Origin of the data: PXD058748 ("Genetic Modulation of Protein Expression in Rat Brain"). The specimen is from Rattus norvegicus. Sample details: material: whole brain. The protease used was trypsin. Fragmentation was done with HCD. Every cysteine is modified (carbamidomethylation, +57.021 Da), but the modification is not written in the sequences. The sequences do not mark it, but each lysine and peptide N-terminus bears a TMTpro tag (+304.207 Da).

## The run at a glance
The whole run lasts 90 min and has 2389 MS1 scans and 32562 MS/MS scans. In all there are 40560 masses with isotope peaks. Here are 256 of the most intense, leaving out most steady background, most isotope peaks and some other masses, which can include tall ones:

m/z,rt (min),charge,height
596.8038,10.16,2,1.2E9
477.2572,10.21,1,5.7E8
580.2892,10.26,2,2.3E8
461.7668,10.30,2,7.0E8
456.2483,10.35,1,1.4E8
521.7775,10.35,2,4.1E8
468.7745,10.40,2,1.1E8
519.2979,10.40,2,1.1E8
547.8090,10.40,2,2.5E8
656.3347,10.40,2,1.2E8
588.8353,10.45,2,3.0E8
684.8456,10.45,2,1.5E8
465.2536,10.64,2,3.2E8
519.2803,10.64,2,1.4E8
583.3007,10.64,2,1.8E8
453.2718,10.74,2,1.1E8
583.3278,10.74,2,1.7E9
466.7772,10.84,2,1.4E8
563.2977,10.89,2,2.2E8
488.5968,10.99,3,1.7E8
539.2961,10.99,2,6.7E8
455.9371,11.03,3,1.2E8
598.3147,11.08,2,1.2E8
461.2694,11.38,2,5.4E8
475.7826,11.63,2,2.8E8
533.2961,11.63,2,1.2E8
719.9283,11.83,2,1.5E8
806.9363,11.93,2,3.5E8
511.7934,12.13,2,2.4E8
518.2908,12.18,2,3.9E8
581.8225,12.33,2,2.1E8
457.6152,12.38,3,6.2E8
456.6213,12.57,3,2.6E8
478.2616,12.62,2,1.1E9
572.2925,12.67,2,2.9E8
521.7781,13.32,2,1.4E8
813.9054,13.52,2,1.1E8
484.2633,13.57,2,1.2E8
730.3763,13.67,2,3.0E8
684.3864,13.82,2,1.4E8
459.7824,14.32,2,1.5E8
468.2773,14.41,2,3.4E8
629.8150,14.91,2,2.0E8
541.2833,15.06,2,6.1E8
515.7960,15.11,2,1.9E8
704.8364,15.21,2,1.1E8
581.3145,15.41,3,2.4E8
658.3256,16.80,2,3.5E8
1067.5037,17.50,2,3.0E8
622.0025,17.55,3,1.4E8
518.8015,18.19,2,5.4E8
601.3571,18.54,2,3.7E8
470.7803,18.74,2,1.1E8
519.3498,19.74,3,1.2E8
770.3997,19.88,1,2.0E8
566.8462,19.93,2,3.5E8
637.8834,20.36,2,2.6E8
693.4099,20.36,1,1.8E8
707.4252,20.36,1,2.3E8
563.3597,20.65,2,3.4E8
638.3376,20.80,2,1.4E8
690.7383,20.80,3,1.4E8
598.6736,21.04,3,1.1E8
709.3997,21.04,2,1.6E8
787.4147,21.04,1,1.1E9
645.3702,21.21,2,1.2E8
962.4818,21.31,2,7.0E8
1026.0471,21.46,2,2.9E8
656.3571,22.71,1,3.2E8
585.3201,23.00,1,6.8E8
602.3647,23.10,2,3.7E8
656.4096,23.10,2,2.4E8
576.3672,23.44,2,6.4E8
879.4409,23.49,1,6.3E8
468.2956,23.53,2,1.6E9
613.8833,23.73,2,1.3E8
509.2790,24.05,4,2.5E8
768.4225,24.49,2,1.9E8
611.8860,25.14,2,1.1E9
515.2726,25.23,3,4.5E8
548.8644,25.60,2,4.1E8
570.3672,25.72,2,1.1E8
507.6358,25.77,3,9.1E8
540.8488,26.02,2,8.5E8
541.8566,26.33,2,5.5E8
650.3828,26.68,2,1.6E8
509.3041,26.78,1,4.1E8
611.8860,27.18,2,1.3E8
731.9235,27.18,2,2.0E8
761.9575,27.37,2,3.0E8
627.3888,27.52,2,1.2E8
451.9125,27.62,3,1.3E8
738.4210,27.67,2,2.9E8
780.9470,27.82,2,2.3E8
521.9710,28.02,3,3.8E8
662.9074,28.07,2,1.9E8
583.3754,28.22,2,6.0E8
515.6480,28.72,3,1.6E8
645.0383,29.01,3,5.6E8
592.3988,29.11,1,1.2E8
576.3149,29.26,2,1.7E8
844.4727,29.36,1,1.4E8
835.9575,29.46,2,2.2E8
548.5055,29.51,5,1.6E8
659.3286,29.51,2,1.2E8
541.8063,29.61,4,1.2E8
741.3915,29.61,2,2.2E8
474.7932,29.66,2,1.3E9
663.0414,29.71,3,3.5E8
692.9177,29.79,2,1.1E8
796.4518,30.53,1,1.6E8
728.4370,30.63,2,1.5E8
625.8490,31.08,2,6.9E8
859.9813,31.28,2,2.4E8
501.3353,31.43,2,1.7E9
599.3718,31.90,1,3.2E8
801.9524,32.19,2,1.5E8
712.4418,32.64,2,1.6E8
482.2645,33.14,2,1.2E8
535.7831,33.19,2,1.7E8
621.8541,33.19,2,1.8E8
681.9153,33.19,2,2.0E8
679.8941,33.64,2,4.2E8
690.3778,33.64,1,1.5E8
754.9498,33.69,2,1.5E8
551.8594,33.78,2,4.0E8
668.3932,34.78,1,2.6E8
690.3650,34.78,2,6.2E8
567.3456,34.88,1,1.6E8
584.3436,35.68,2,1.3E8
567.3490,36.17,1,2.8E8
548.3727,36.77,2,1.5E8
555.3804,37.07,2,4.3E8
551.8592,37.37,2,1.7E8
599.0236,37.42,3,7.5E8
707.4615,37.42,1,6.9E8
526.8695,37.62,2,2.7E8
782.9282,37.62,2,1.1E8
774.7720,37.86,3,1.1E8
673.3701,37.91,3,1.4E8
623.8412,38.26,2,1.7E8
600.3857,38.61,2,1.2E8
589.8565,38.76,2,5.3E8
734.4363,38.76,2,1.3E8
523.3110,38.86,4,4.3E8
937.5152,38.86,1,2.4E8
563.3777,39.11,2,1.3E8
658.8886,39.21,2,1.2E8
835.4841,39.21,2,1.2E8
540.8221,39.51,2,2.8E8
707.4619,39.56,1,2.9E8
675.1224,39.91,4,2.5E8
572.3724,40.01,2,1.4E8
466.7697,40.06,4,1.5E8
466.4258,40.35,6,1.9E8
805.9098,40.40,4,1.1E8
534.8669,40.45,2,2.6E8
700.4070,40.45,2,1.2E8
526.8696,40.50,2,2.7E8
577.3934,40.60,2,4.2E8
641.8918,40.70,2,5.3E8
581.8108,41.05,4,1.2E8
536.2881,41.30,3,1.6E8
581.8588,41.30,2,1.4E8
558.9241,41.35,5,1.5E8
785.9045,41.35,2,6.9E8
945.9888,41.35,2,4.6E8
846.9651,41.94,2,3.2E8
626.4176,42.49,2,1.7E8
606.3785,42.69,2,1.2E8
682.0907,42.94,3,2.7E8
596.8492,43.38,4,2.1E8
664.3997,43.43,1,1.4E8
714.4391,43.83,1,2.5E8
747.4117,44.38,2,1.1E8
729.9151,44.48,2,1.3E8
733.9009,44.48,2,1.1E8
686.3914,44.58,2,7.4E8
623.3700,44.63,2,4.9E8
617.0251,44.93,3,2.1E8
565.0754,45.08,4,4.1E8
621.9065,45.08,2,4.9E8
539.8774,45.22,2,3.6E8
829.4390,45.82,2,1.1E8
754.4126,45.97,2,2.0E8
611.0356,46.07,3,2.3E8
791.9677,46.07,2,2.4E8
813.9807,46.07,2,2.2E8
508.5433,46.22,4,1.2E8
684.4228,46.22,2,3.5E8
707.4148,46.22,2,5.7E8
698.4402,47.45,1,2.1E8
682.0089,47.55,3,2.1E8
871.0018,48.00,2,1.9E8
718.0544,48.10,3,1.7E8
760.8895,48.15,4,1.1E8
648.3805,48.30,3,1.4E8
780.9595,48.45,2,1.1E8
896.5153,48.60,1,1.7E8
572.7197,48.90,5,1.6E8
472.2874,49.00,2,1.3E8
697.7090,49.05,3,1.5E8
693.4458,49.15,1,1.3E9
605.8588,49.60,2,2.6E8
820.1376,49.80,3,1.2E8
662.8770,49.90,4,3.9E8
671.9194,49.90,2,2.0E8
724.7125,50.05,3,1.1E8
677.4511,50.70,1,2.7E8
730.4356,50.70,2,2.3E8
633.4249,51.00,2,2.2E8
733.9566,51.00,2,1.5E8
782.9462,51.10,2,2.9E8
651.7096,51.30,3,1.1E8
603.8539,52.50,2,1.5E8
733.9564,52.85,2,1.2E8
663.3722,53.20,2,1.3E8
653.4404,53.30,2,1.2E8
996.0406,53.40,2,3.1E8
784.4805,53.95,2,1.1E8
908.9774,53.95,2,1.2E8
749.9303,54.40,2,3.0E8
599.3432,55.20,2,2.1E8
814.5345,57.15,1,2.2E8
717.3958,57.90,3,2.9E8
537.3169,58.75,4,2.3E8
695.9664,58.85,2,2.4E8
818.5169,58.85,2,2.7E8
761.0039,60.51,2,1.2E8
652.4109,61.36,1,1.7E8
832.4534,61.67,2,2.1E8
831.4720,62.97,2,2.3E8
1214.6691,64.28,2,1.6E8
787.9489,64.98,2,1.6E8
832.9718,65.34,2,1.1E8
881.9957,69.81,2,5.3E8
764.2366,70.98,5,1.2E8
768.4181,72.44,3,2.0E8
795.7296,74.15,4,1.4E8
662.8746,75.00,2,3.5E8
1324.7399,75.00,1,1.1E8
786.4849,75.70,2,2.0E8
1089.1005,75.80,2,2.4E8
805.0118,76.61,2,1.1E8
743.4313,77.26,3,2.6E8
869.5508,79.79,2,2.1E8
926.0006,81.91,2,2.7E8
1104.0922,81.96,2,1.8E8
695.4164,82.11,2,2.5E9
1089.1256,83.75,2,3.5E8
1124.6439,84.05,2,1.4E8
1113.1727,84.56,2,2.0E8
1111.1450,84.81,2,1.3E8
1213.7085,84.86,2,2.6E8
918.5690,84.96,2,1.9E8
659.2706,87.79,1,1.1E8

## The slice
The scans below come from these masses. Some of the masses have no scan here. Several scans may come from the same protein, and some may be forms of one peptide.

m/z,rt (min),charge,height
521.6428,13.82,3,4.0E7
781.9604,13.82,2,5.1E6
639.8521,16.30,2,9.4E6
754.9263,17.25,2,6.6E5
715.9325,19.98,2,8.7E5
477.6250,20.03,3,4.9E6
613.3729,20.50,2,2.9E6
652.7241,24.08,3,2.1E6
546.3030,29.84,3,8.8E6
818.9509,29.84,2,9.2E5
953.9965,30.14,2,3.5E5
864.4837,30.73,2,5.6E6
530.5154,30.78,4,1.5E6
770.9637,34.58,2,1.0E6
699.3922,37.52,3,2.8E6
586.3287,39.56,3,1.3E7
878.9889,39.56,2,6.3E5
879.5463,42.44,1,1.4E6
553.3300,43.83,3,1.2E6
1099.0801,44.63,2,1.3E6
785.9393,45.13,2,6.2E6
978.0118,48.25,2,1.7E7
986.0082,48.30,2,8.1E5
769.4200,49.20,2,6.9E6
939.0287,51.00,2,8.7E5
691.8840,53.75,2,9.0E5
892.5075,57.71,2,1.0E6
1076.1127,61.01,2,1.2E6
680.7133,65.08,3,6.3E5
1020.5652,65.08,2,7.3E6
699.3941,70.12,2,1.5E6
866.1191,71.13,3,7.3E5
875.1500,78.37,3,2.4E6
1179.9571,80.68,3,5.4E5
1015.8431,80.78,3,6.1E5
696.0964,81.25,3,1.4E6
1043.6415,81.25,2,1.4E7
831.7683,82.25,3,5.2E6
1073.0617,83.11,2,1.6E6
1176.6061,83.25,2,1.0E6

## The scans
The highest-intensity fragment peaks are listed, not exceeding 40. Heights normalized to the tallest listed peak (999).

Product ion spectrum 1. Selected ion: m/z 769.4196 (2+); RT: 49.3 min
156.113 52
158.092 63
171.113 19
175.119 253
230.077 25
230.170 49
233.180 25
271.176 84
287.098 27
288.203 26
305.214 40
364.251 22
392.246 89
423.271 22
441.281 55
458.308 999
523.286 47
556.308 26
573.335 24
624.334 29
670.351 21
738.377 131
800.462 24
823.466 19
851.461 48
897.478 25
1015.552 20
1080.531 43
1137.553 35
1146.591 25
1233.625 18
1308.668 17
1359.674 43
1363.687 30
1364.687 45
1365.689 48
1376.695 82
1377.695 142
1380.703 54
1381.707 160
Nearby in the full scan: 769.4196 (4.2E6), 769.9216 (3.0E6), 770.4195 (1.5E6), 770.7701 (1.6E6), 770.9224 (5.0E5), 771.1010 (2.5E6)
Peptide call: SMTNINDGLLR
Est. probability: 0.99
From: Inter-alpha-trypsin inhibitor heavy chain H3 (Itih3, Q63416)
Explained peaks: 158.092 [y1-NH3] | 171.113 [internal-GL] | 175.119 [y1] | 230.077 [internal-ND] | 271.176 [y2-NH3] | 287.098 [internal-NDG] | 288.203 [y2] | 305.214 [whole tag] | 364.251 [a1] | 392.246 [b1] | 441.281 [y4-NH3] | 458.308 [y4] | 523.286 [b2] | 556.308 [y5-NH3] | 573.335 [y5] | 624.334 [b3] | 670.351 [y6-NH3] | 738.377 [b4] | 800.462 [y7] | 823.466 [a5] | 851.461 [b5] | 897.478 [y8-NH3] | 1015.552 [y9] | 1080.531 [b7] | 1137.553 [b8] | 1146.591 [y10]

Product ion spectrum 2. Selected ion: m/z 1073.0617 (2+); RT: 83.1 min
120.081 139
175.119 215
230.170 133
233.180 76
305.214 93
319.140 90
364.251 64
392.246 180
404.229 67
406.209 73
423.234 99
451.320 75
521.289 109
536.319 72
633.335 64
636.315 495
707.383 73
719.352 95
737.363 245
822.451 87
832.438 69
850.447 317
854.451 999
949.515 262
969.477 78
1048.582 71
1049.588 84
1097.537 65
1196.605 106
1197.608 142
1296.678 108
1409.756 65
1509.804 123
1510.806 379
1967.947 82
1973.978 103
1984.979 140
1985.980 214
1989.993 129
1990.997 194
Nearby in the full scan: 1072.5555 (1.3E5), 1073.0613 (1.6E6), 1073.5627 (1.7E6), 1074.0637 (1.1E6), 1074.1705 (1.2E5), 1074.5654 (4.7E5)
Peptide call: SEDTLVVQDFGNIFTR
Est. probability: 0.99
From: Carboxypeptidase (Ctsa, A6JXC2)
Explained peaks: 120.081 [imm. F] | 175.119 [y1] | 305.214 [whole tag] | 319.140 [internal-FGN] | 364.251 [a1] | 392.246 [b1] | 406.209 [y3-NH3] | 423.234 [y3] | 521.289 [b2] | 536.319 [y4] | 633.335 [y5-NH3] | 636.315 [b3] | 707.383 [y6] | 719.352 [b4-H2O] | 737.363 [b4] | 822.451 [a5] | 832.438 [b5-H2O] | 850.447 [b5] | 854.451 [y7] | 949.515 [b6] | 969.477 [y8] | 1048.582 [b7] | 1049.588 [b7 isotope] | 1097.537 [y9] | 1196.605 [y10] | 1197.608 [y10 isotope] | 1509.804 [y13]

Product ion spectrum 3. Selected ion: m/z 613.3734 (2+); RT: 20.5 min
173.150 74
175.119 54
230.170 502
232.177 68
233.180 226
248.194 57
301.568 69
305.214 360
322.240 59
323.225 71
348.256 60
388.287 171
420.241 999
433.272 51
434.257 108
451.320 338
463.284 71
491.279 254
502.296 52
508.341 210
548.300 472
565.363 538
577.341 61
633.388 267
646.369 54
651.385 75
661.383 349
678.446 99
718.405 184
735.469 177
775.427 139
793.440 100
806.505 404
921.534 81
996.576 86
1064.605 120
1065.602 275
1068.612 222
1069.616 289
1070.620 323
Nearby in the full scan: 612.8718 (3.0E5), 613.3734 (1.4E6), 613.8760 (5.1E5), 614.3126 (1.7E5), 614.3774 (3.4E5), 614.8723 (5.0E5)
Peptide call: DAGLGGK
Est. probability: 0.98
From: Sterol-4-alpha-carboxylate 3-dehydrogenase, decarboxylating (Nsdhl, Q5PPL3)
Explained peaks: 305.214 [whole tag] | 420.241 [b1] | 451.320 [y1] | 463.284 [a2] | 491.279 [b2] | 508.341 [y2] | 548.300 [b3] | 565.363 [y3] | 633.388 [a4] | 661.383 [b4] | 678.446 [y4] | 718.405 [b5] | 735.469 [y5] | 775.427 [b6] | 806.505 [y6]

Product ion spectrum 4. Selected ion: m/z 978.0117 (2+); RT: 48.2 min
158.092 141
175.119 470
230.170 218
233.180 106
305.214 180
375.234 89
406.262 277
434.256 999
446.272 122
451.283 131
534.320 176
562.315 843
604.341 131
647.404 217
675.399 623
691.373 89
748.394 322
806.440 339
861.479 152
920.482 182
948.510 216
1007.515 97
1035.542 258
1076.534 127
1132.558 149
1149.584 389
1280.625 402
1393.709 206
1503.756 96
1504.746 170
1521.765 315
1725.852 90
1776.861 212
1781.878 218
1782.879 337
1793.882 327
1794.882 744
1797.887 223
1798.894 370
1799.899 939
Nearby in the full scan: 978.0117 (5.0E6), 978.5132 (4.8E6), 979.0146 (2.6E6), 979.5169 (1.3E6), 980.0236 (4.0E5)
Peptide call: EQLMNSSLGSGTASLR
Est. probability: 0.99
From: Disks large homolog 4 (Dlg4, P31016)
Explained peaks: 158.092 [y1-NH3] | 175.119 [y1] | 305.214 [whole tag] | 375.234 [y3] | 406.262 [a1] | 434.256 [b1] | 446.272 [y4] | 534.320 [a2] | 562.315 [b2] | 604.341 [y6] | 647.404 [a3] | 675.399 [b3] | 691.373 [y7] | 748.394 [y8] | 806.440 [b4] | 861.479 [y9] | 920.482 [b5] | 948.510 [y10] | 1007.515 [b6] | 1035.542 [y11] | 1076.534 [b7-H2O] | 1132.558 [y12-NH3] | 1149.584 [y12] | 1280.625 [y13] | 1393.709 [y14] | 1503.756 [y15-H2O] | 1504.746 [y15-NH3] | 1521.765 [y15]

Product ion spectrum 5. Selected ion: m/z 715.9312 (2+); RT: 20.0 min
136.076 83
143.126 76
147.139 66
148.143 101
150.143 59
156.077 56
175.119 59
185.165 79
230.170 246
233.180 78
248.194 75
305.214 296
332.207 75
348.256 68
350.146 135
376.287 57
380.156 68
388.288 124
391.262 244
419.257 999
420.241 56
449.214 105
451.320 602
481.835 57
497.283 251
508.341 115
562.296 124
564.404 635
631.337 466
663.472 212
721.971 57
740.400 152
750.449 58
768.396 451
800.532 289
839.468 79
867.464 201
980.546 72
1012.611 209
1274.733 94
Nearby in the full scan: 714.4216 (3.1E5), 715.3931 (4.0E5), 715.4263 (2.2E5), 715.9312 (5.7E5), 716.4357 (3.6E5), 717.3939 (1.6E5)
Peptide call: NPDHVLK
Est. probability: 0.98
From: Microtubule-actin cross-linking factor 1 (Macf1, D3ZHV2)
Explained peaks: 305.214 [whole tag] | 350.146 [internal-PDH] | 391.262 [a1] | 419.257 [b1] | 449.214 [internal-PDHV] | 451.320 [y1] | 562.296 [internal-PDHVL] | 564.404 [y2] | 631.337 [b3] | 663.472 [y3] | 740.400 [a4] | 768.396 [b4] | 800.532 [y4] | 839.468 [a5] | 867.464 [b5] | 980.546 [b6] | 1012.611 [y6]

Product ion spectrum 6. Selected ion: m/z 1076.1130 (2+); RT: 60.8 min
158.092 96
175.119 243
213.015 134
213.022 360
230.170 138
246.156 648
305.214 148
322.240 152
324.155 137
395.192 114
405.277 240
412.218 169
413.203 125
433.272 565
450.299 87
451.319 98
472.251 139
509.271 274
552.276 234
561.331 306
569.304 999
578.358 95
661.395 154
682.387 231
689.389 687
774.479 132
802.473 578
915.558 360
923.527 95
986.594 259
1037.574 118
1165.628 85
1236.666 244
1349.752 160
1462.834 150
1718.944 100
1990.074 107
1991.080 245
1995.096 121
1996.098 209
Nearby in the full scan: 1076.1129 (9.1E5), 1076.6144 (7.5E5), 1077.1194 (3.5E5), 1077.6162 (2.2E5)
Peptide call: QQQLLAQNLQLPPEAR
Est. probability: 0.99
From: Unconventional myosin-Va (Myo5a, Q9QYF3)
Explained peaks: 158.092 [y1-NH3] | 175.119 [y1] | 246.156 [y2] | 305.214 [whole tag] | 324.155 [internal-PPE] | 395.192 [internal-PPEA] | 405.277 [a1] | 433.272 [b1] | 472.251 [y4] | 552.276 [y5-NH3] | 561.331 [b2] | 569.304 [y5] | 661.395 [a3] | 682.387 [y6] | 689.389 [b3] | 774.479 [a4] | 802.473 [b4] | 915.558 [b5] | 923.527 [y8] | 986.594 [b6] | 1037.574 [y9] | 1165.628 [y10] | 1236.666 [y11] | 1349.752 [y12] | 1462.834 [y13] | 1718.944 [y15]

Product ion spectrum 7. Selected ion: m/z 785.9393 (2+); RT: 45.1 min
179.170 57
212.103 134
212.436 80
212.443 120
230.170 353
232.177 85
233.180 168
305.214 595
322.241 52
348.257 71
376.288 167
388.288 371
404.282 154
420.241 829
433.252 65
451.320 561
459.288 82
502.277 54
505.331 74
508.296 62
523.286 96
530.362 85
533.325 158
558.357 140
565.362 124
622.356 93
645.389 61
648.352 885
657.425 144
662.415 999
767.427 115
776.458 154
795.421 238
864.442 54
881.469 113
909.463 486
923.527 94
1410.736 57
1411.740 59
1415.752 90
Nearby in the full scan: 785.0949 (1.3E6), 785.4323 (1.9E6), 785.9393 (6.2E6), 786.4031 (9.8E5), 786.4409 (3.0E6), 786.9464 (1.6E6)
Peptide call: DLDFNPNK
Est. probability: 0.99
From: EARP and GARP complex-interacting protein 1 (Eipr1, Q5PPK9)
Explained peaks: 212.103 [internal-NP] | 305.214 [whole tag] | 420.241 [b1] | 451.320 [y1] | 505.331 [a2] | 533.325 [b2] | 565.362 [y2] | 645.389 [y3-NH3] | 648.352 [b3] | 662.415 [y3] | 767.427 [a4] | 776.458 [y4] | 795.421 [b4] | 881.469 [a5] | 909.463 [b5] | 923.527 [y5]

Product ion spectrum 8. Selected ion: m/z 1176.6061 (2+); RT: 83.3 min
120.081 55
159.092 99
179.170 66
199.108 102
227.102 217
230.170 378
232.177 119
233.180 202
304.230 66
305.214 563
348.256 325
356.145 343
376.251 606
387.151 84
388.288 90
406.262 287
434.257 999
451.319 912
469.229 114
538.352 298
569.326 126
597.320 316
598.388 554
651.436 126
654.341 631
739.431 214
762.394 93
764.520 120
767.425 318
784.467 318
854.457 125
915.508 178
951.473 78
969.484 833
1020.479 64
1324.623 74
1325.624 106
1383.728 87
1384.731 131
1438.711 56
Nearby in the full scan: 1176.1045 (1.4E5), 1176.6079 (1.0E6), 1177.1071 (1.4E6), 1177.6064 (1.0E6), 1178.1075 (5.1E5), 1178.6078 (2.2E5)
Peptide call: EYGISDPEEIMWFK
Est. probability: 0.99
From: Peroxisomal acyl-coenzyme A oxidase 1 (Acox1, P07872)
Explained peaks: 120.081 [imm. F] | 159.092 [imm. W] | 199.108 [internal-PE-CO] | 227.102 [internal-PE] | 305.214 [whole tag] | 356.145 [internal-PEE] | 406.262 [a1] | 434.257 [b1] | 451.319 [y1] | 469.229 [internal-PEEI] | 569.326 [a2] | 597.320 [b2] | 598.388 [y2] | 654.341 [b3] | 739.431 [a4] | 767.425 [b4] | 784.467 [y3] | 854.457 [b5] | 915.508 [y4] | 951.473 [b6-H2O] | 969.484 [b6] | 1324.623 [b9] | 1325.624 [b9 isotope] | 1383.728 [y8] | 1384.731 [y8 isotope]

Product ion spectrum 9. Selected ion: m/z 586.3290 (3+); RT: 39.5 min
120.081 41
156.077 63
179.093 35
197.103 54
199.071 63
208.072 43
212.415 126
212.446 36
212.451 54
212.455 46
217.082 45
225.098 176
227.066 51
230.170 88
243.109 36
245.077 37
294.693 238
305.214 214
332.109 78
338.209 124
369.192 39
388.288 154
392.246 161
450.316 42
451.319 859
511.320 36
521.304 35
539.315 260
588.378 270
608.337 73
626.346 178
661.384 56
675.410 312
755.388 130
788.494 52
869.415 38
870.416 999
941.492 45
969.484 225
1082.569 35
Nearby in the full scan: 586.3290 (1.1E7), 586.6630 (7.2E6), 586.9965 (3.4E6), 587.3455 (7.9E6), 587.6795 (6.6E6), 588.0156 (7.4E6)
Peptide call: SFSEDVISHK
Est. probability: 0.99
From: Microtubule-actin cross-linking factor 1 (Macf1, D3ZHV2)
Explained peaks: 120.081 [imm. F] | 197.103 [internal-SH-CO] | 199.071 [internal-SE-H2O] | 217.082 [internal-SE] | 225.098 [internal-SH] | 227.066 [internal-ED-H2O] | 245.077 [internal-ED] | 294.693 [y2++] | 305.214 [whole tag] | 332.109 [internal-SED] | 338.209 [y3++] | 392.246 [b1] | 451.319 [y1] | 511.320 [a2] | 521.304 [b2-H2O] | 539.315 [b2] | 588.378 [y2] | 608.337 [b3-H2O] | 626.346 [b3] | 675.410 [y3] | 755.388 [b4] | 788.494 [y4] | 870.416 [b5] | 941.492 [a6] | 969.484 [b6] | 1082.569 [b7]

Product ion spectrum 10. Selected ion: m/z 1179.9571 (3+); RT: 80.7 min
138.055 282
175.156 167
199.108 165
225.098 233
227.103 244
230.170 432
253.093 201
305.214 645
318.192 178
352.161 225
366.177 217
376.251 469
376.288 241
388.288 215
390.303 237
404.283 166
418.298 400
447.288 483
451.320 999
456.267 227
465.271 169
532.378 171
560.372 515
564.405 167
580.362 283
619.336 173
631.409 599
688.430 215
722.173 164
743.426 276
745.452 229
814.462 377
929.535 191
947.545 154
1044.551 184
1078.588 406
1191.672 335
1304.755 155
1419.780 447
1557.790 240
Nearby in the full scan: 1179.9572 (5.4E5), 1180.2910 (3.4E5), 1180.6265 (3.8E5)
Peptide call: AALAGGTTMIIDHVVPEPESSLTEAYEK
Est. probability: 0.99
From: Dihydropyrimidinase-related protein 3 (Dpysl3, Q62952)
Explained peaks: 199.108 [internal-PE-CO] | 225.098 [internal-DH-CO] | 227.103 [internal-PE] | 253.093 [internal-DH] | 305.214 [whole tag] | 352.161 [internal-DHV] | 366.177 [internal-IDH] | 376.251 [b1] | 447.288 [b2] | 451.320 [y1] | 532.378 [a3] | 560.372 [b3] | 580.362 [y2] | 631.409 [b4] | 688.430 [b5] | 743.426 [y3] | 745.452 [b6] | 814.462 [y4] | 929.535 [b8-H2O] | 947.545 [b8] | 1044.551 [y6] | 1078.588 [b9] | 1191.672 [b10] | 1304.755 [b11] | 1419.780 [b12] | 1557.790 [y11]

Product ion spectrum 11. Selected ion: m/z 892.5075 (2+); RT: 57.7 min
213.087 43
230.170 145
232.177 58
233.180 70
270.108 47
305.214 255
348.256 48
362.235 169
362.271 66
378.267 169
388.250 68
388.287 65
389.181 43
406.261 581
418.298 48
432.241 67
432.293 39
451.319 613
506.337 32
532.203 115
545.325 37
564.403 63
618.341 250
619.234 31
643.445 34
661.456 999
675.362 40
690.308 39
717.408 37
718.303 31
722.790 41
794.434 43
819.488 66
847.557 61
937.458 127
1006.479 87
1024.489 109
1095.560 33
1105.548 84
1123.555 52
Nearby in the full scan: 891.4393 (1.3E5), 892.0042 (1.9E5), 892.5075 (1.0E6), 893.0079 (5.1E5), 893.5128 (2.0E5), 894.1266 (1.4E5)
Peptide call: TPDGFDSVPLK
Est. probability: 0.99
From: Endosome/lysosome-associated apoptosis and autophagy regulator 1 (Elapor1, B2RYC5)
Explained peaks: 213.087 [internal-PD] | 270.108 [internal-PDG] | 305.214 [whole tag] | 378.267 [a1] | 406.261 [b1] | 451.319 [y1] | 532.203 [internal-PDGFD] | 564.403 [y2] | 618.341 [b3] | 619.234 [internal-PDGFDS] | 643.445 [y3-H2O] | 661.456 [y3] | 675.362 [b4] | 847.557 [y5] | 937.458 [b6] | 1006.479 [b7-H2O] | 1024.489 [b7] | 1095.560 [a8] | 1105.548 [b8-H2O] | 1123.555 [b8]

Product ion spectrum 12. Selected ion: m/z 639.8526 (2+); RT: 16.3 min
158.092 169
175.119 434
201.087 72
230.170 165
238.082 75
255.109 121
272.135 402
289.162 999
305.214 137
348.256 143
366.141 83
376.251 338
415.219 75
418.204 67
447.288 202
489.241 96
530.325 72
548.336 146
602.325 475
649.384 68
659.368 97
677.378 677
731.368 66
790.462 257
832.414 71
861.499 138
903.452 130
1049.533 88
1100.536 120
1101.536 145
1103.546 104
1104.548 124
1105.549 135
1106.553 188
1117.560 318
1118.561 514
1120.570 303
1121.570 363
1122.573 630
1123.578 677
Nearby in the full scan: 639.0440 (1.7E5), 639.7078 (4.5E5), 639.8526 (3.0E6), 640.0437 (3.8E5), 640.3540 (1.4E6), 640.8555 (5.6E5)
Peptide call: AATELAENR
Est. probability: 0.99
From: Microtubule-actin cross-linking factor 1 (Macf1, D3ZHV2)
Explained peaks: 158.092 [y1-NH3] | 175.119 [y1] | 201.087 [internal-AE] | 272.135 [y2-NH3] | 289.162 [y2] | 305.214 [whole tag] | 348.256 [a1] | 376.251 [b1] | 415.219 [internal-ATEL] | 418.204 [y3] | 447.288 [b2] | 489.241 [y4] | 530.325 [b3-H2O] | 548.336 [b3] | 602.325 [y5] | 649.384 [a4] | 659.368 [b4-H2O] | 677.378 [b4] | 731.368 [y6] | 790.462 [b5] | 832.414 [y7] | 861.499 [b6] | 903.452 [y8]

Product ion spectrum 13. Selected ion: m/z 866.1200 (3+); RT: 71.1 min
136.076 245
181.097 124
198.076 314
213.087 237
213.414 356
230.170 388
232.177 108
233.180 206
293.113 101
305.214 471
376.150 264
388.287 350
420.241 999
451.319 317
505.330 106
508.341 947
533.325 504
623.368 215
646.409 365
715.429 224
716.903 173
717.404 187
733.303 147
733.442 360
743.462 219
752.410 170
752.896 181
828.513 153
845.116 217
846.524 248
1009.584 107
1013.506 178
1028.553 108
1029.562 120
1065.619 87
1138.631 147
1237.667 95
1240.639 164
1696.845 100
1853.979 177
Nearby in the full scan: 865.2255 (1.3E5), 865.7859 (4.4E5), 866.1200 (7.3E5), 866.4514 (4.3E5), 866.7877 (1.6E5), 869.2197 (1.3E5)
Peptide call: DLISLYEAM[Oxidation]PDYLEDGK
Est. probability: 0.99
From: RAS guanyl-releasing protein 1 (Rasgrp1, Q9R1K8)
Explained peaks: 136.076 [imm. Y] | 213.087 [internal-PD] | 293.113 [internal-YE] | 305.214 [whole tag] | 376.150 [internal-PDY] | 420.241 [b1] | 451.319 [y1] | 505.330 [a2] | 508.341 [y2] | 533.325 [b2] | 623.368 [y3] | 646.409 [b3] | 715.429 [b4-H2O] | 733.303 [internal-PDYLED] | 733.442 [b4] | 752.410 [y4] | 828.513 [b5-H2O] | 846.524 [b5] | 1009.584 [b6] | 1028.553 [y6] | 1029.562 [y6 isotope] | 1138.631 [b7] | 1240.639 [y8]

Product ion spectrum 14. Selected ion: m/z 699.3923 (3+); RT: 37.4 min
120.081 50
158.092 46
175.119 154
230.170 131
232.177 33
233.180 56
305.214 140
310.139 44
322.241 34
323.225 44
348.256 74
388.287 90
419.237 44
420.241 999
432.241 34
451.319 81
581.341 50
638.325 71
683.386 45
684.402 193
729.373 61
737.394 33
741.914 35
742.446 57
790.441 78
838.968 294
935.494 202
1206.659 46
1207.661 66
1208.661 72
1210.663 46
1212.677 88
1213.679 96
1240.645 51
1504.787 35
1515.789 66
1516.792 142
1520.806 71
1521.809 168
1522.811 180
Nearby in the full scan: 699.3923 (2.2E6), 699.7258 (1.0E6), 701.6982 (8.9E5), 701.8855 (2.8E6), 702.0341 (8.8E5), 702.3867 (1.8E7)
Peptide call: DPPDKPTVSQFTR
Est. probability: 0.99
From: Arginyl-tRNA--protein transferase 1 (Ate1, A0A0G2JX45)
Explained peaks: 120.081 [imm. F] | 158.092 [y1-NH3] | 175.119 [y1] | 305.214 [whole tag] | 310.139 [internal-PPD] | 420.241 [b1] | 581.341 [b5++] | 638.325 [y5] | 684.402 [y9++] | 729.373 [b4] | 737.394 [y6] | 741.914 [y10++] | 742.446 [internal-PPDK] | 790.441 [y11++] | 838.968 [y12++] | 935.494 [y8]

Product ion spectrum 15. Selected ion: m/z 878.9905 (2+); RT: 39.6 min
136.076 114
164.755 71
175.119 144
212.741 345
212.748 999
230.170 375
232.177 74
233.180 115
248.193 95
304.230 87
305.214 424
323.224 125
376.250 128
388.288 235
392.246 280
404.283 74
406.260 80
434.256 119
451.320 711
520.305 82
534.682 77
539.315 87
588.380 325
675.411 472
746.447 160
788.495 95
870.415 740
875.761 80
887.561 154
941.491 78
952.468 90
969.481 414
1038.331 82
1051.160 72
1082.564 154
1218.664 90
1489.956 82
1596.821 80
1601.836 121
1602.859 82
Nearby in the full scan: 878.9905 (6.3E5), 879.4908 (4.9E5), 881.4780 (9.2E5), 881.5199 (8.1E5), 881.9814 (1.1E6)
The same neutral mass as scan 9, at another charge and at about the same time. The peaks in common include that scan's b2, b5, b6, b7, y1, y2, y3 and y4.
Peptide call: SFSEDVISHK
Est. probability: 0.99
From: Microtubule-actin cross-linking factor 1 (Macf1, D3ZHV2)
Explained peaks: 305.214 [whole tag] | 392.246 [b1] | 451.320 [y1] | 539.315 [b2] | 588.380 [y2] | 675.411 [y3] | 788.495 [y4] | 870.415 [b5] | 887.561 [y5] | 941.491 [a6] | 969.481 [b6] | 1082.564 [b7] | 1218.664 [y8]

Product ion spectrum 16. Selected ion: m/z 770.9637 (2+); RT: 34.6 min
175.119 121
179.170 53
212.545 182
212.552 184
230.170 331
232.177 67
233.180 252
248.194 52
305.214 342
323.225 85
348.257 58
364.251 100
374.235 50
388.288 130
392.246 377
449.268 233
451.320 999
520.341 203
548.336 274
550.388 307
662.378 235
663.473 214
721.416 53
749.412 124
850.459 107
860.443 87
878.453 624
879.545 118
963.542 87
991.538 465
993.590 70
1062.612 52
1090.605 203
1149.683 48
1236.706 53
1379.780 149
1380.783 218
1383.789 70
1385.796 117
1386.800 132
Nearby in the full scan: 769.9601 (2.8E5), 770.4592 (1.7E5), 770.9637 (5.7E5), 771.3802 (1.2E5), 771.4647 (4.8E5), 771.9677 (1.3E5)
Peptide call: SGVNSELVK
Est. probability: 0.99
From: Protein DEK (Dek, Q6AXS3)
Explained peaks: 305.214 [whole tag] | 364.251 [a1] | 392.246 [b1] | 449.268 [b2] | 451.320 [y1] | 520.341 [a3] | 548.336 [b3] | 550.388 [y2] | 662.378 [b4] | 663.473 [y3] | 721.416 [a5] | 749.412 [b5] | 850.459 [a6] | 860.443 [b6-H2O] | 878.453 [b6] | 879.545 [y5] | 963.542 [a7] | 991.538 [b7] | 993.590 [y6] | 1062.612 [a8] | 1090.605 [b8] | 1149.683 [y8]

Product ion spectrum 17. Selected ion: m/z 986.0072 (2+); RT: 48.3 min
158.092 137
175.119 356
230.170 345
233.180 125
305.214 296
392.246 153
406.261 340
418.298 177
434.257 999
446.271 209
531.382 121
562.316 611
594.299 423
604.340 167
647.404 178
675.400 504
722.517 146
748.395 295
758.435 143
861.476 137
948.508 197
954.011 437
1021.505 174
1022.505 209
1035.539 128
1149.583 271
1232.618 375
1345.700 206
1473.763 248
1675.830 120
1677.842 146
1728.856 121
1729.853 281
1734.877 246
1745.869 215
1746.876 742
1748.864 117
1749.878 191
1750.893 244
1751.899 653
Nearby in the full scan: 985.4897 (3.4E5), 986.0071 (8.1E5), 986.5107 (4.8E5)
Compared with scan 4, the neutral mass is about 15.99 Da heavier. Recurring here: that scan's y1, y4, y6, y8, y9, y10, y11 and y12.
Peptide call: EQLM[Oxidation]NSSLGSGTASLR
Est. probability: 0.99
From: Disks large homolog 4 (Dlg4, P31016)
Explained peaks: 158.092 [y1-NH3] | 175.119 [y1] | 305.214 [whole tag] | 406.261 [a1] | 434.257 [b1] | 446.271 [y4] | 562.316 [b2] | 604.340 [y6] | 647.404 [a3] | 675.400 [b3] | 748.395 [y8] | 758.435 [b4-CH4SO] | 861.476 [y9] | 948.508 [y10] | 954.011 [prec-CH4SO++] | 1035.539 [y11] | 1149.583 [y12] | 1232.618 [y13-CH4SO] | 1345.700 [y14-CH4SO] | 1473.763 [y15-CH4SO]

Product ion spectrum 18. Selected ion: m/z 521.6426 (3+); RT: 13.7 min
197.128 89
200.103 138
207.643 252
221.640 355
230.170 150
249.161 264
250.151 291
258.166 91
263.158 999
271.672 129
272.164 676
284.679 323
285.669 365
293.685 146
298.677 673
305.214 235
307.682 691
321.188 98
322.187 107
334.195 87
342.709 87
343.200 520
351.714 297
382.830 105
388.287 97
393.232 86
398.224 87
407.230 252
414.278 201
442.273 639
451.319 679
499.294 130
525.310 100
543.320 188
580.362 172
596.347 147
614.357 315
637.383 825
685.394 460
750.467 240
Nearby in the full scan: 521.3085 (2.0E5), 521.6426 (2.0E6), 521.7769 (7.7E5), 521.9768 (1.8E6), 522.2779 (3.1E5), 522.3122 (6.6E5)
Peptide call: HTAAQLGEK
Est. probability: 0.99
From: Solute carrier family 12 member 2 (Slc12a2, E9PTX9)
Explained peaks: 200.103 [internal-AQ] | 221.640 [b1++] | 263.158 [b2-H2O++] | 272.164 [b2++] | 298.677 [b3-H2O++] | 305.214 [whole tag] | 307.682 [b3++] | 334.195 [b4-H2O++] | 343.200 [b4++] | 398.224 [b5-H2O++] | 407.230 [b5++] | 414.278 [a1] | 442.273 [b1] | 451.319 [y1] | 525.310 [b2-H2O] | 543.320 [b2] | 580.362 [y2] | 596.347 [b3-H2O] | 614.357 [b3] | 637.383 [y3] | 685.394 [b4] | 750.467 [y4]

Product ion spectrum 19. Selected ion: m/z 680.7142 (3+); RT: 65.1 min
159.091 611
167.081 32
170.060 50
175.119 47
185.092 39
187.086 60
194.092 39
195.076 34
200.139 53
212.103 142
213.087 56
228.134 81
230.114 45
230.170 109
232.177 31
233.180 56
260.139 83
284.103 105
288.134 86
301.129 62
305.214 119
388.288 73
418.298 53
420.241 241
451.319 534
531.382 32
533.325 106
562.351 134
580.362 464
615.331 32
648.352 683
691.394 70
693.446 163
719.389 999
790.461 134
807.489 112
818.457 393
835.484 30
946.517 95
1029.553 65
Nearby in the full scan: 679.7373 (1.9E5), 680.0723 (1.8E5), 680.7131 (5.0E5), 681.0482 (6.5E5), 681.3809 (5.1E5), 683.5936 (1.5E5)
Peptide call: DIDAVQTWNLEK
Est. probability: 0.99
From: Microtubule-actin cross-linking factor 1 (Macf1, D3ZHV2)
Explained peaks: 159.091 [imm. W] | 200.139 [internal-VQ-CO] | 212.103 [internal-QT-H2O] | 228.134 [internal-VQ] | 230.114 [internal-QT] | 260.139 [internal-TW-CO] | 288.134 [internal-TW] | 301.129 [internal-WN] | 305.214 [whole tag] | 420.241 [b1] | 451.319 [y1] | 533.325 [b2] | 562.351 [y2-H2O] | 580.362 [y2] | 648.352 [b3] | 691.394 [a4] | 693.446 [y3] | 719.389 [b4] | 790.461 [y4-NH3] | 807.489 [y4] | 818.457 [b5] | 946.517 [b6] | 1029.553 [b7-H2O]

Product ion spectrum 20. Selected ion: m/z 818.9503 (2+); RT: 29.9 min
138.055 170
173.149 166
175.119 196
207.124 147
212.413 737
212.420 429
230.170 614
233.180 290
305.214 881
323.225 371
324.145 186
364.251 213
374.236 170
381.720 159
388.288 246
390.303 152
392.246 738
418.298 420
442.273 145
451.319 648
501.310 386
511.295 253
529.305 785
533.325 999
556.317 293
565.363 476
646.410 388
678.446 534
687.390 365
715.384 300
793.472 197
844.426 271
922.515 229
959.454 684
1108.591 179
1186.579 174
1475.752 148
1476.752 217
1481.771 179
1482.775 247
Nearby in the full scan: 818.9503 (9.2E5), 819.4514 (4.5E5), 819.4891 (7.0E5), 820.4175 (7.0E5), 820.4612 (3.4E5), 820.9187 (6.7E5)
Peptide call: SHWEDLNK
Est. probability: 0.99
From: Microtubule-actin cross-linking factor 1 (Macf1, D3ZHV2)
Explained peaks: 305.214 [whole tag] | 324.145 [internal-HW] | 364.251 [a1] | 392.246 [b1] | 451.319 [y1] | 501.310 [a2] | 511.295 [b2-H2O] | 529.305 [b2] | 565.363 [y2] | 678.446 [y3] | 687.390 [a3] | 715.384 [b3] | 793.472 [y4] | 844.426 [b4] | 922.515 [y5] | 959.454 [b5] | 1108.591 [y6] | 1186.579 [b7]

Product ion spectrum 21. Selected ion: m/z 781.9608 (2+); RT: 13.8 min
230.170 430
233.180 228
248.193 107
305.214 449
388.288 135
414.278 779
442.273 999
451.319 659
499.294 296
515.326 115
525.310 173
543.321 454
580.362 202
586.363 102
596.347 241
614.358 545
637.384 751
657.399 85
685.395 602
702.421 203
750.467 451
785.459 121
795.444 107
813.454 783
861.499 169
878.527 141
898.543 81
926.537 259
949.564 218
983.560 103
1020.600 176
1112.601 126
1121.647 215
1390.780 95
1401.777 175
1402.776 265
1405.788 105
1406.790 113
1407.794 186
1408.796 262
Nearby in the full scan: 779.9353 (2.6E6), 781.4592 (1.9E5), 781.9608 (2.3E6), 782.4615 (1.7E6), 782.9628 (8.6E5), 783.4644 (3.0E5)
The same neutral mass as scan 18, at another charge and at about the same time. Shared peaks include that scan's b1, b2, b3, b4, y1, y2, y3 and y4.
Peptide call: HTAAQLGEK
Est. probability: 0.99
From: Solute carrier family 12 member 2 (Slc12a2, E9PTX9)
Explained peaks: 305.214 [whole tag] | 414.278 [a1] | 442.273 [b1] | 451.319 [y1] | 515.326 [a2] | 525.310 [b2-H2O] | 543.321 [b2] | 580.362 [y2] | 586.363 [a3] | 596.347 [b3-H2O] | 614.358 [b3] | 637.384 [y3] | 657.399 [a4] | 685.395 [b4] | 750.467 [y4] | 785.459 [a5] | 795.444 [b5-H2O] | 813.454 [b5] | 861.499 [y5-NH3] | 878.527 [y5] | 898.543 [a6] | 926.537 [b6] | 949.564 [y6] | 983.560 [b7] | 1020.600 [y7] | 1112.601 [b8] | 1121.647 [y8]

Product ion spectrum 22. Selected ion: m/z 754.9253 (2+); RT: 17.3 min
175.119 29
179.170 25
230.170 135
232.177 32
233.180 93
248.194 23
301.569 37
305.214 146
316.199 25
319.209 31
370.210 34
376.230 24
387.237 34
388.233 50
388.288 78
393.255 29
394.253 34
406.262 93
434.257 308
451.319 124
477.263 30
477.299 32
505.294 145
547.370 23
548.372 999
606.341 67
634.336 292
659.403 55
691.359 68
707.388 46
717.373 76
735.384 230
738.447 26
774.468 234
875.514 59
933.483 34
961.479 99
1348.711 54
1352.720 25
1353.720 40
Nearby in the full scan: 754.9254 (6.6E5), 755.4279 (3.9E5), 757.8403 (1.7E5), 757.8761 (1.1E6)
Peptide call: EAETPEPK
Est. probability: 0.99
From: Coiled-coil domain containing 9B (Ccdc9b, D3ZKN0)
Explained peaks: 305.214 [whole tag] | 406.262 [a1] | 434.257 [b1] | 451.319 [y1] | 477.299 [a2] | 505.294 [b2] | 548.372 [y2] | 606.341 [a3] | 634.336 [b3] | 659.403 [y3-H2O] | 707.388 [a4] | 717.373 [b4-H2O] | 735.384 [b4] | 774.468 [y4] | 875.514 [y5] | 933.483 [a6] | 961.479 [b6]

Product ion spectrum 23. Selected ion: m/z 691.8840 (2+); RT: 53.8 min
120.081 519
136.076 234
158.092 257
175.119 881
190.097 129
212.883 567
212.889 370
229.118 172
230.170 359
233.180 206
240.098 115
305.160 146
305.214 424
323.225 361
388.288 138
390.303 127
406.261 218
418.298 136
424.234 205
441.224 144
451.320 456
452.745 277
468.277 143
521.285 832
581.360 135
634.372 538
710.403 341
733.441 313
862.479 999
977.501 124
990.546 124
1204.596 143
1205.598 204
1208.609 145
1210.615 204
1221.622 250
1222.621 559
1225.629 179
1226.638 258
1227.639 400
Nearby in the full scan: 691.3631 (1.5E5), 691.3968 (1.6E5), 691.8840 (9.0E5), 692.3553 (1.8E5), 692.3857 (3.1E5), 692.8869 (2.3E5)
Peptide call: TDLVEQAFR
Est. probability: 0.99
From: Protein-L-isoaspartate (D-aspartate) O-methyltransferase domain containing 2 (Predicted), isoform CRA_b (Pcmtd2, A6KLV7)
Explained peaks: 120.081 [imm. F] | 158.092 [y1-NH3] | 175.119 [y1] | 229.118 [internal-DL] | 305.160 [y2-NH3] | 305.214 [whole tag] | 406.261 [b1] | 521.285 [b2] | 634.372 [b3] | 733.441 [b4] | 862.479 [b5] | 977.501 [y8] | 990.546 [b6]

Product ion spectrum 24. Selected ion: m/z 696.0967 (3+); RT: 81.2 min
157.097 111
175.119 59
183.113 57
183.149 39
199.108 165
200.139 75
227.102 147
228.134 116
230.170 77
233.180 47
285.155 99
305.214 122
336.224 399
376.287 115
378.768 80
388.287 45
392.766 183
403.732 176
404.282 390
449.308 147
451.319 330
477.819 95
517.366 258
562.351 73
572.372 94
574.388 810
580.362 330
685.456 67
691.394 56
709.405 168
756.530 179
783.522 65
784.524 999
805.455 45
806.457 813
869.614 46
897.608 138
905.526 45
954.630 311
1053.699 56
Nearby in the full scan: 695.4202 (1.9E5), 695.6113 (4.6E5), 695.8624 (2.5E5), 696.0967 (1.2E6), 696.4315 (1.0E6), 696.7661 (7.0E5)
Peptide call: VLGPLIGVQVPEEK
Est. probability: 0.99
From: Glutathione S-transferase theta-2 (Gstt2, P30713)
Explained peaks: 157.097 [internal-GV] | 199.108 [internal-PE-CO] | 200.139 [internal-VQ-CO] | 227.102 [internal-PE] | 228.134 [internal-VQ] | 285.155 [internal-GVQ] | 305.214 [whole tag] | 376.287 [a1] | 403.732 [y4++] | 404.282 [b1] | 451.319 [y1] | 517.366 [b2] | 562.351 [y2-H2O] | 574.388 [b3] | 580.362 [y2] | 691.394 [y3-H2O] | 709.405 [y3] | 756.530 [a5] | 784.524 [b5] | 806.457 [y4] | 869.614 [a6] | 897.608 [b6] | 905.526 [y5] | 954.630 [b7] | 1053.699 [b8]

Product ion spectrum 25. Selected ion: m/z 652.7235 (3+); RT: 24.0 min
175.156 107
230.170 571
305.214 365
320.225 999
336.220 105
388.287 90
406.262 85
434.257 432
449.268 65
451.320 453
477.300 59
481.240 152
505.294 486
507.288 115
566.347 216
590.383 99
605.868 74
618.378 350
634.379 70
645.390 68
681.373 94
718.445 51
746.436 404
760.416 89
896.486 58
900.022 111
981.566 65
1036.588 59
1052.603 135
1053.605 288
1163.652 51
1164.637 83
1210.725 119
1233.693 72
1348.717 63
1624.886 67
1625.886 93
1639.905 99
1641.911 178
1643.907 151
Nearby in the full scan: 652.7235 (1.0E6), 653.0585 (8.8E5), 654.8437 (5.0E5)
Peptide call: EAIQPKDDK
Est. probability: 0.99
From: Unconventional myosin-Va (Myo5a, Q9QYF3)
Explained peaks: 305.214 [whole tag] | 406.262 [a1] | 434.257 [b1] | 451.320 [y1] | 477.300 [a2] | 505.294 [b2] | 566.347 [y2] | 590.383 [a3] | 605.868 [y5++] | 618.378 [b3] | 645.390 [internal-PKD] | 681.373 [y3] | 718.445 [a4] | 746.436 [b4] | 760.416 [internal-PKDD] | 1210.725 [y5]

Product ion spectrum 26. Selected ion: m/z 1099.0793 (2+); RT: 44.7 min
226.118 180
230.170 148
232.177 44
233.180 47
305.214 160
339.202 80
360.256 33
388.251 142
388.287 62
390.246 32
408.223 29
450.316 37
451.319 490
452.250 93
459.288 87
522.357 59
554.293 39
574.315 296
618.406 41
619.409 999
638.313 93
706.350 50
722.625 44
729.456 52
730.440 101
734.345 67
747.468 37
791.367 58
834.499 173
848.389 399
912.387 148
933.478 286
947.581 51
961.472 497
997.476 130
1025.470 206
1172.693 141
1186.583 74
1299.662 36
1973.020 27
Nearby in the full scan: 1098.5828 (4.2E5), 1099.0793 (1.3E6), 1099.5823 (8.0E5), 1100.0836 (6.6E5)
Peptide call: M[Oxidation]ADCGGLPQISQPAK
Est. probability: 0.99
From: Protein NDRG1 (Ndrg1, Q6JE36)
Explained peaks: 226.118 [internal-PQ] | 305.214 [whole tag] | 339.202 [internal-LPQ] | 451.319 [y1] | 452.250 [b1] | 459.288 [b2-CH4SO] | 522.357 [y2] | 554.293 [internal-PQISQ] | 574.315 [b3-CH4SO] | 619.409 [y3] | 638.313 [b3] | 729.456 [y4-H2O] | 730.440 [y4-NH3] | 734.345 [b4-CH4SO] | 747.468 [y4] | 791.367 [b5-CH4SO] | 834.499 [y5] | 848.389 [b6-CH4SO] | 912.387 [b6] | 947.581 [y6] | 961.472 [b7-CH4SO] | 997.476 [a7] | 1025.470 [b7] | 1172.693 [y8] | 1186.583 [b9-CH4SO] | 1299.662 [b10-CH4SO]

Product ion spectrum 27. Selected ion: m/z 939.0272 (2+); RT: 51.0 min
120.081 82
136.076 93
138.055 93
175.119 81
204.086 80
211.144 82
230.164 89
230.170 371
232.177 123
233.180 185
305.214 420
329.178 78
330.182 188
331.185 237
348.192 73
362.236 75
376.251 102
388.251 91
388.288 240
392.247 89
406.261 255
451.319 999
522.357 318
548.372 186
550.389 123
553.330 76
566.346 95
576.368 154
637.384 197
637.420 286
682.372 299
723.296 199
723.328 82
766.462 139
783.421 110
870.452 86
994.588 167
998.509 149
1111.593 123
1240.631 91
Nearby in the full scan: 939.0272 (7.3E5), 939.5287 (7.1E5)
Peptide call: TFETSQLESVK
Est. probability: 0.99
From: Zinc finger CCCH type containing 13 (Zc3h13, E9PSN4)
Explained peaks: 120.081 [imm. F] | 305.214 [whole tag] | 406.261 [b1] | 451.319 [y1] | 550.389 [y2] | 553.330 [b2] | 637.420 [y3] | 682.372 [b3] | 766.462 [y4] | 783.421 [b4] | 870.452 [b5] | 998.509 [b6] | 1111.593 [b7] | 1240.631 [b8]

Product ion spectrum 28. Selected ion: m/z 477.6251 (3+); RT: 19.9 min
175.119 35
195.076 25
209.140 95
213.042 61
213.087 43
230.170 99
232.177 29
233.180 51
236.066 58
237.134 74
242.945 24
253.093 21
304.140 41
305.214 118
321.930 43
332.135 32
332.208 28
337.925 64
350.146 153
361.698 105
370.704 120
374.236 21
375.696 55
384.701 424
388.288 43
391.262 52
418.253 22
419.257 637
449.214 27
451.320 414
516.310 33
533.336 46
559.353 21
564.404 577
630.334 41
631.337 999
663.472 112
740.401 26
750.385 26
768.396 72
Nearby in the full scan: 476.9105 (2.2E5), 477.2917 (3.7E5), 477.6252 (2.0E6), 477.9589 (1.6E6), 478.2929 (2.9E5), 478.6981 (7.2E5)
Same neutral mass as scan 5, at another charge and at about the same time. The peaks in common include that scan's b1, b3, b4, y1, y2 and y3.
Peptide call: NPDHVLK
Est. probability: 0.99
From: Microtubule-actin cross-linking factor 1 (Macf1, D3ZHV2)
Explained peaks: 209.140 [internal-HV-CO] | 213.087 [internal-PD] | 237.134 [internal-HV] | 253.093 [internal-DH] | 305.214 [whole tag] | 350.146 [internal-PDH] | 375.696 [b4-H2O++] | 384.701 [b4++] | 391.262 [a1] | 419.257 [b1] | 449.214 [internal-PDHV] | 451.320 [y1] | 516.310 [b2] | 564.404 [y2] | 631.337 [b3] | 663.472 [y3] | 740.401 [a4] | 750.385 [b4-H2O] | 768.396 [b4]

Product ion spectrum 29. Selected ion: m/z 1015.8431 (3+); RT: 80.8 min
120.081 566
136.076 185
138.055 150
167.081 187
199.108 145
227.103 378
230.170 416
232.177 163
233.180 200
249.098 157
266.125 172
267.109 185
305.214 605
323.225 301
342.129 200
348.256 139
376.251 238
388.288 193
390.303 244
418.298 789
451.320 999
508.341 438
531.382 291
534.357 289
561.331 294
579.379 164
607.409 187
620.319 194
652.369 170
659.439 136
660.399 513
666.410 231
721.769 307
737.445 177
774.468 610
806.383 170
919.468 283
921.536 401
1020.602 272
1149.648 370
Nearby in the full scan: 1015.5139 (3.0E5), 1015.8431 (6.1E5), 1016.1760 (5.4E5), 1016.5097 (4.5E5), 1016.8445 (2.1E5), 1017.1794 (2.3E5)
Peptide call: ILQDFVEHQVDDAMM[Oxidation]SEASQK
Est. probability: 0.60
Not ruled out: ILQDFVEHQVDDAM[Oxidation]MSEASQK [0.40]
Positional isomers that this scan does not fully resolve.
From: Asparagine synthetase [glutamine-hydrolyzing] (Asns, P49088)
Explained peaks, assuming the first: 120.081 [imm. F] | 249.098 [internal-EH-H2O] | 266.125 [internal-HQ] | 267.109 [internal-EH] | 305.214 [whole tag] | 390.303 [a1] | 418.298 [b1] | 451.320 [y1] | 531.382 [b2] | 579.379 [y2] | 659.439 [b3] | 666.410 [y3] | 737.445 [y4] | 774.468 [b4] | 921.536 [b5] | 1020.602 [b6] | 1149.648 [b7]

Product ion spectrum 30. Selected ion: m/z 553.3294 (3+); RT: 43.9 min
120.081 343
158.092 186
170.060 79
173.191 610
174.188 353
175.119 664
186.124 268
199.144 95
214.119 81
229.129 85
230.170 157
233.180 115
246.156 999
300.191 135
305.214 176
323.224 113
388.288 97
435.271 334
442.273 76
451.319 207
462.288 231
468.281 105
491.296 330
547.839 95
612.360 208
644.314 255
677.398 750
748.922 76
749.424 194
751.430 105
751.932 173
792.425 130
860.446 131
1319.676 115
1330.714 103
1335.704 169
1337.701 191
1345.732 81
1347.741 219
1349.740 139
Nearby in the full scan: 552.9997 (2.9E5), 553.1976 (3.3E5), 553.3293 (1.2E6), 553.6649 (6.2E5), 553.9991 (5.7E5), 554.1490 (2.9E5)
Peptide call: KEDIEFIR
Est. probability: 0.99
From: Aspartate--tRNA ligase, mitochondrial (Dars2, Q3KRD0)
Explained peaks: 120.081 [imm. F] | 158.092 [y1-NH3] | 175.119 [y1] | 305.214 [whole tag] | 435.271 [y3] | 491.296 [b3++] | 547.839 [b4++] | 612.360 [b5++] | 677.398 [y5] | 792.425 [y6]

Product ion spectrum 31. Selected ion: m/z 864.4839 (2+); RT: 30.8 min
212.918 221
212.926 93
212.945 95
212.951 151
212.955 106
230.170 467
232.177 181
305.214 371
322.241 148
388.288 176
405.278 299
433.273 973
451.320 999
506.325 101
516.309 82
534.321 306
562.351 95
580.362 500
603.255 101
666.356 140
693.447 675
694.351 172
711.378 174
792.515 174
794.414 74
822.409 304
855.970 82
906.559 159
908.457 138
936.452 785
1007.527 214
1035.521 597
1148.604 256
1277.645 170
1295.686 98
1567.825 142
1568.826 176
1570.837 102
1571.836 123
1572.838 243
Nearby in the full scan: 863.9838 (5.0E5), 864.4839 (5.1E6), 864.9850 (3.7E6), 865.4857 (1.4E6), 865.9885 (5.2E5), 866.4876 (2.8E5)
Peptide call: QTCQNVLEK
Est. probability: 0.99
From: Unconventional myosin-Va (Myo5a, Q9QYF3)
Explained peaks: 305.214 [whole tag] | 405.278 [a1] | 433.273 [b1] | 451.320 [y1] | 506.325 [a2] | 516.309 [b2-H2O] | 534.321 [b2] | 562.351 [y2-H2O] | 580.362 [y2] | 666.356 [a3] | 693.447 [y3] | 694.351 [b3] | 792.515 [y4] | 794.414 [a4] | 822.409 [b4] | 855.970 [prec-NH3++] | 906.559 [y5] | 908.457 [a5] | 936.452 [b5] | 1007.527 [a6] | 1035.521 [b6] | 1148.604 [b7] | 1277.645 [b8] | 1295.686 [y8]

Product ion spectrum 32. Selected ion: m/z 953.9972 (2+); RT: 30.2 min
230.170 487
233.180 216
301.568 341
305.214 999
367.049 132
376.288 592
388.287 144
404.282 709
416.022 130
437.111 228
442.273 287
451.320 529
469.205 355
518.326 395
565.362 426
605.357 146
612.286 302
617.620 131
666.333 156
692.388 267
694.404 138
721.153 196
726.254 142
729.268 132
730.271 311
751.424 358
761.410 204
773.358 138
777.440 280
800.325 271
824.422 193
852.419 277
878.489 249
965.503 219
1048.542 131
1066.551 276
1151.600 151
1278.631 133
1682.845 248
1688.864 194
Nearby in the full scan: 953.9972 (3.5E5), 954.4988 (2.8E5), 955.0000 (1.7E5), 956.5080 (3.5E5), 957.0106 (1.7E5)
Peptide call: VNSSCLTM[Oxidation]ENK
Est. probability: 0.99
From: Microtubule-actin cross-linking factor 1 (Macf1, D3ZHV2)
Explained peaks: 305.214 [whole tag] | 376.288 [a1] | 404.282 [b1] | 451.320 [y1] | 518.326 [b2] | 565.362 [y2] | 605.357 [b3] | 692.388 [b4] | 694.404 [y3] | 777.440 [y4-CH4SO] | 824.422 [a5] | 852.419 [b5] | 878.489 [y5-CH4SO] | 965.503 [b6] | 1048.542 [b7-H2O] | 1066.551 [b7] | 1151.600 [y7-CH4SO] | 1278.631 [b9-CH4SO]

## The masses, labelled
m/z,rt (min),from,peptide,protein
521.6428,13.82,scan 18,HTAAQLGEK,Slc12a2
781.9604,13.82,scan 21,HTAAQLGEK,Slc12a2
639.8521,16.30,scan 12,AATELAENR,Macf1
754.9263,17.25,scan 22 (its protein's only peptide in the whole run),EAETPEPK,Ccdc9b (rests on one peptide)
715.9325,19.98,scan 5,NPDHVLK,Macf1
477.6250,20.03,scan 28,NPDHVLK,Macf1
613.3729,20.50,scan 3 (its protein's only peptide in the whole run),DAGLGGK,Nsdhl (rests on one peptide)
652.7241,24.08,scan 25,EAIQPKDDK,Myo5a
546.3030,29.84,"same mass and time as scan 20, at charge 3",SHWEDLNK,Macf1
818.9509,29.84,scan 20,SHWEDLNK,Macf1
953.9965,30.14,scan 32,VNSSCLTM[Oxidation]ENK,Macf1
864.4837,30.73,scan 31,QTCQNVLEK,Myo5a
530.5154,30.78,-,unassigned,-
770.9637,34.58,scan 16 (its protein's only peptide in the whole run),SGVNSELVK,Dek (rests on one peptide)
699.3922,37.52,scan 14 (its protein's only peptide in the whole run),DPPDKPTVSQFTR,Ate1 (rests on one peptide)
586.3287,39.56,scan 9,SFSEDVISHK,Macf1
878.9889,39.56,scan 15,SFSEDVISHK,Macf1
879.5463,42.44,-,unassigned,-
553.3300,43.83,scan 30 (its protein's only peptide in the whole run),KEDIEFIR,Dars2 (rests on one peptide)
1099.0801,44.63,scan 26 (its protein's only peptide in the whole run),M[Oxidation]ADCGGLPQISQPAK,Ndrg1 (rests on one peptide)
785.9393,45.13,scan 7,DLDFNPNK,Eipr1
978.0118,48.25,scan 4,EQLMNSSLGSGTASLR,Dlg4
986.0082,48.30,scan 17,EQLM[Oxidation]NSSLGSGTASLR,Dlg4
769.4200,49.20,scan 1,SMTNINDGLLR,Itih3
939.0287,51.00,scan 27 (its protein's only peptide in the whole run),TFETSQLESVK,Zc3h13 (rests on one peptide)
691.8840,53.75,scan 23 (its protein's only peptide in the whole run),TDLVEQAFR,Pcmtd2 (rests on one peptide)
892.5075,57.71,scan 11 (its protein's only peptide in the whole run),TPDGFDSVPLK,Elapor1 (rests on one peptide)
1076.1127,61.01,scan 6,QQQLLAQNLQLPPEAR,Myo5a
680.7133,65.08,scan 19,DIDAVQTWNLEK,Macf1
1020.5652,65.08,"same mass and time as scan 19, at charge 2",DIDAVQTWNLEK,Macf1
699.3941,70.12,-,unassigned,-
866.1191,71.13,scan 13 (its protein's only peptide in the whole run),DLISLYEAM[Oxidation]PDYLEDGK,Rasgrp1 (rests on one peptide)
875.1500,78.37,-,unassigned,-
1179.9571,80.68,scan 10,AALAGGTTMIIDHVVPEPESSLTEAYEK,Dpysl3
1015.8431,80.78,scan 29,ILQDFVEHQVDDAMM[Oxidation]SEASQK (site uncertain),Asns
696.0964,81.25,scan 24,VLGPLIGVQVPEEK,Gstt2
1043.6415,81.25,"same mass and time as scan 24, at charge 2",VLGPLIGVQVPEEK,Gstt2
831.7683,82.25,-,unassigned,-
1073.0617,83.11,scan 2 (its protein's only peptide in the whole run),SEDTLVVQDFGNIFTR,Ctsa (rests on one peptide)
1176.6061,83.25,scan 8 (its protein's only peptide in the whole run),EYGISDPEEIMWFK,Acox1 (rests on one peptide)

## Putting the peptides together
- Scans 5, 9, 12, 15, 19, 20, 28 and 32: 6 peptides of Microtubule-actin cross-linking factor 1 (Macf1, D3ZHV2). These scans cover residues 862-868, 966-977, 1674-1682, 1860-1869, 2820-2827 and 3045-3055 of its 5430 residues.
- Scans 6, 25 and 31: 3 peptides of Unconventional myosin-Va (Myo5a, Q9QYF3). These scans cover residues 725-733, 1278-1286 and 1354-1369 of its 1828 residues.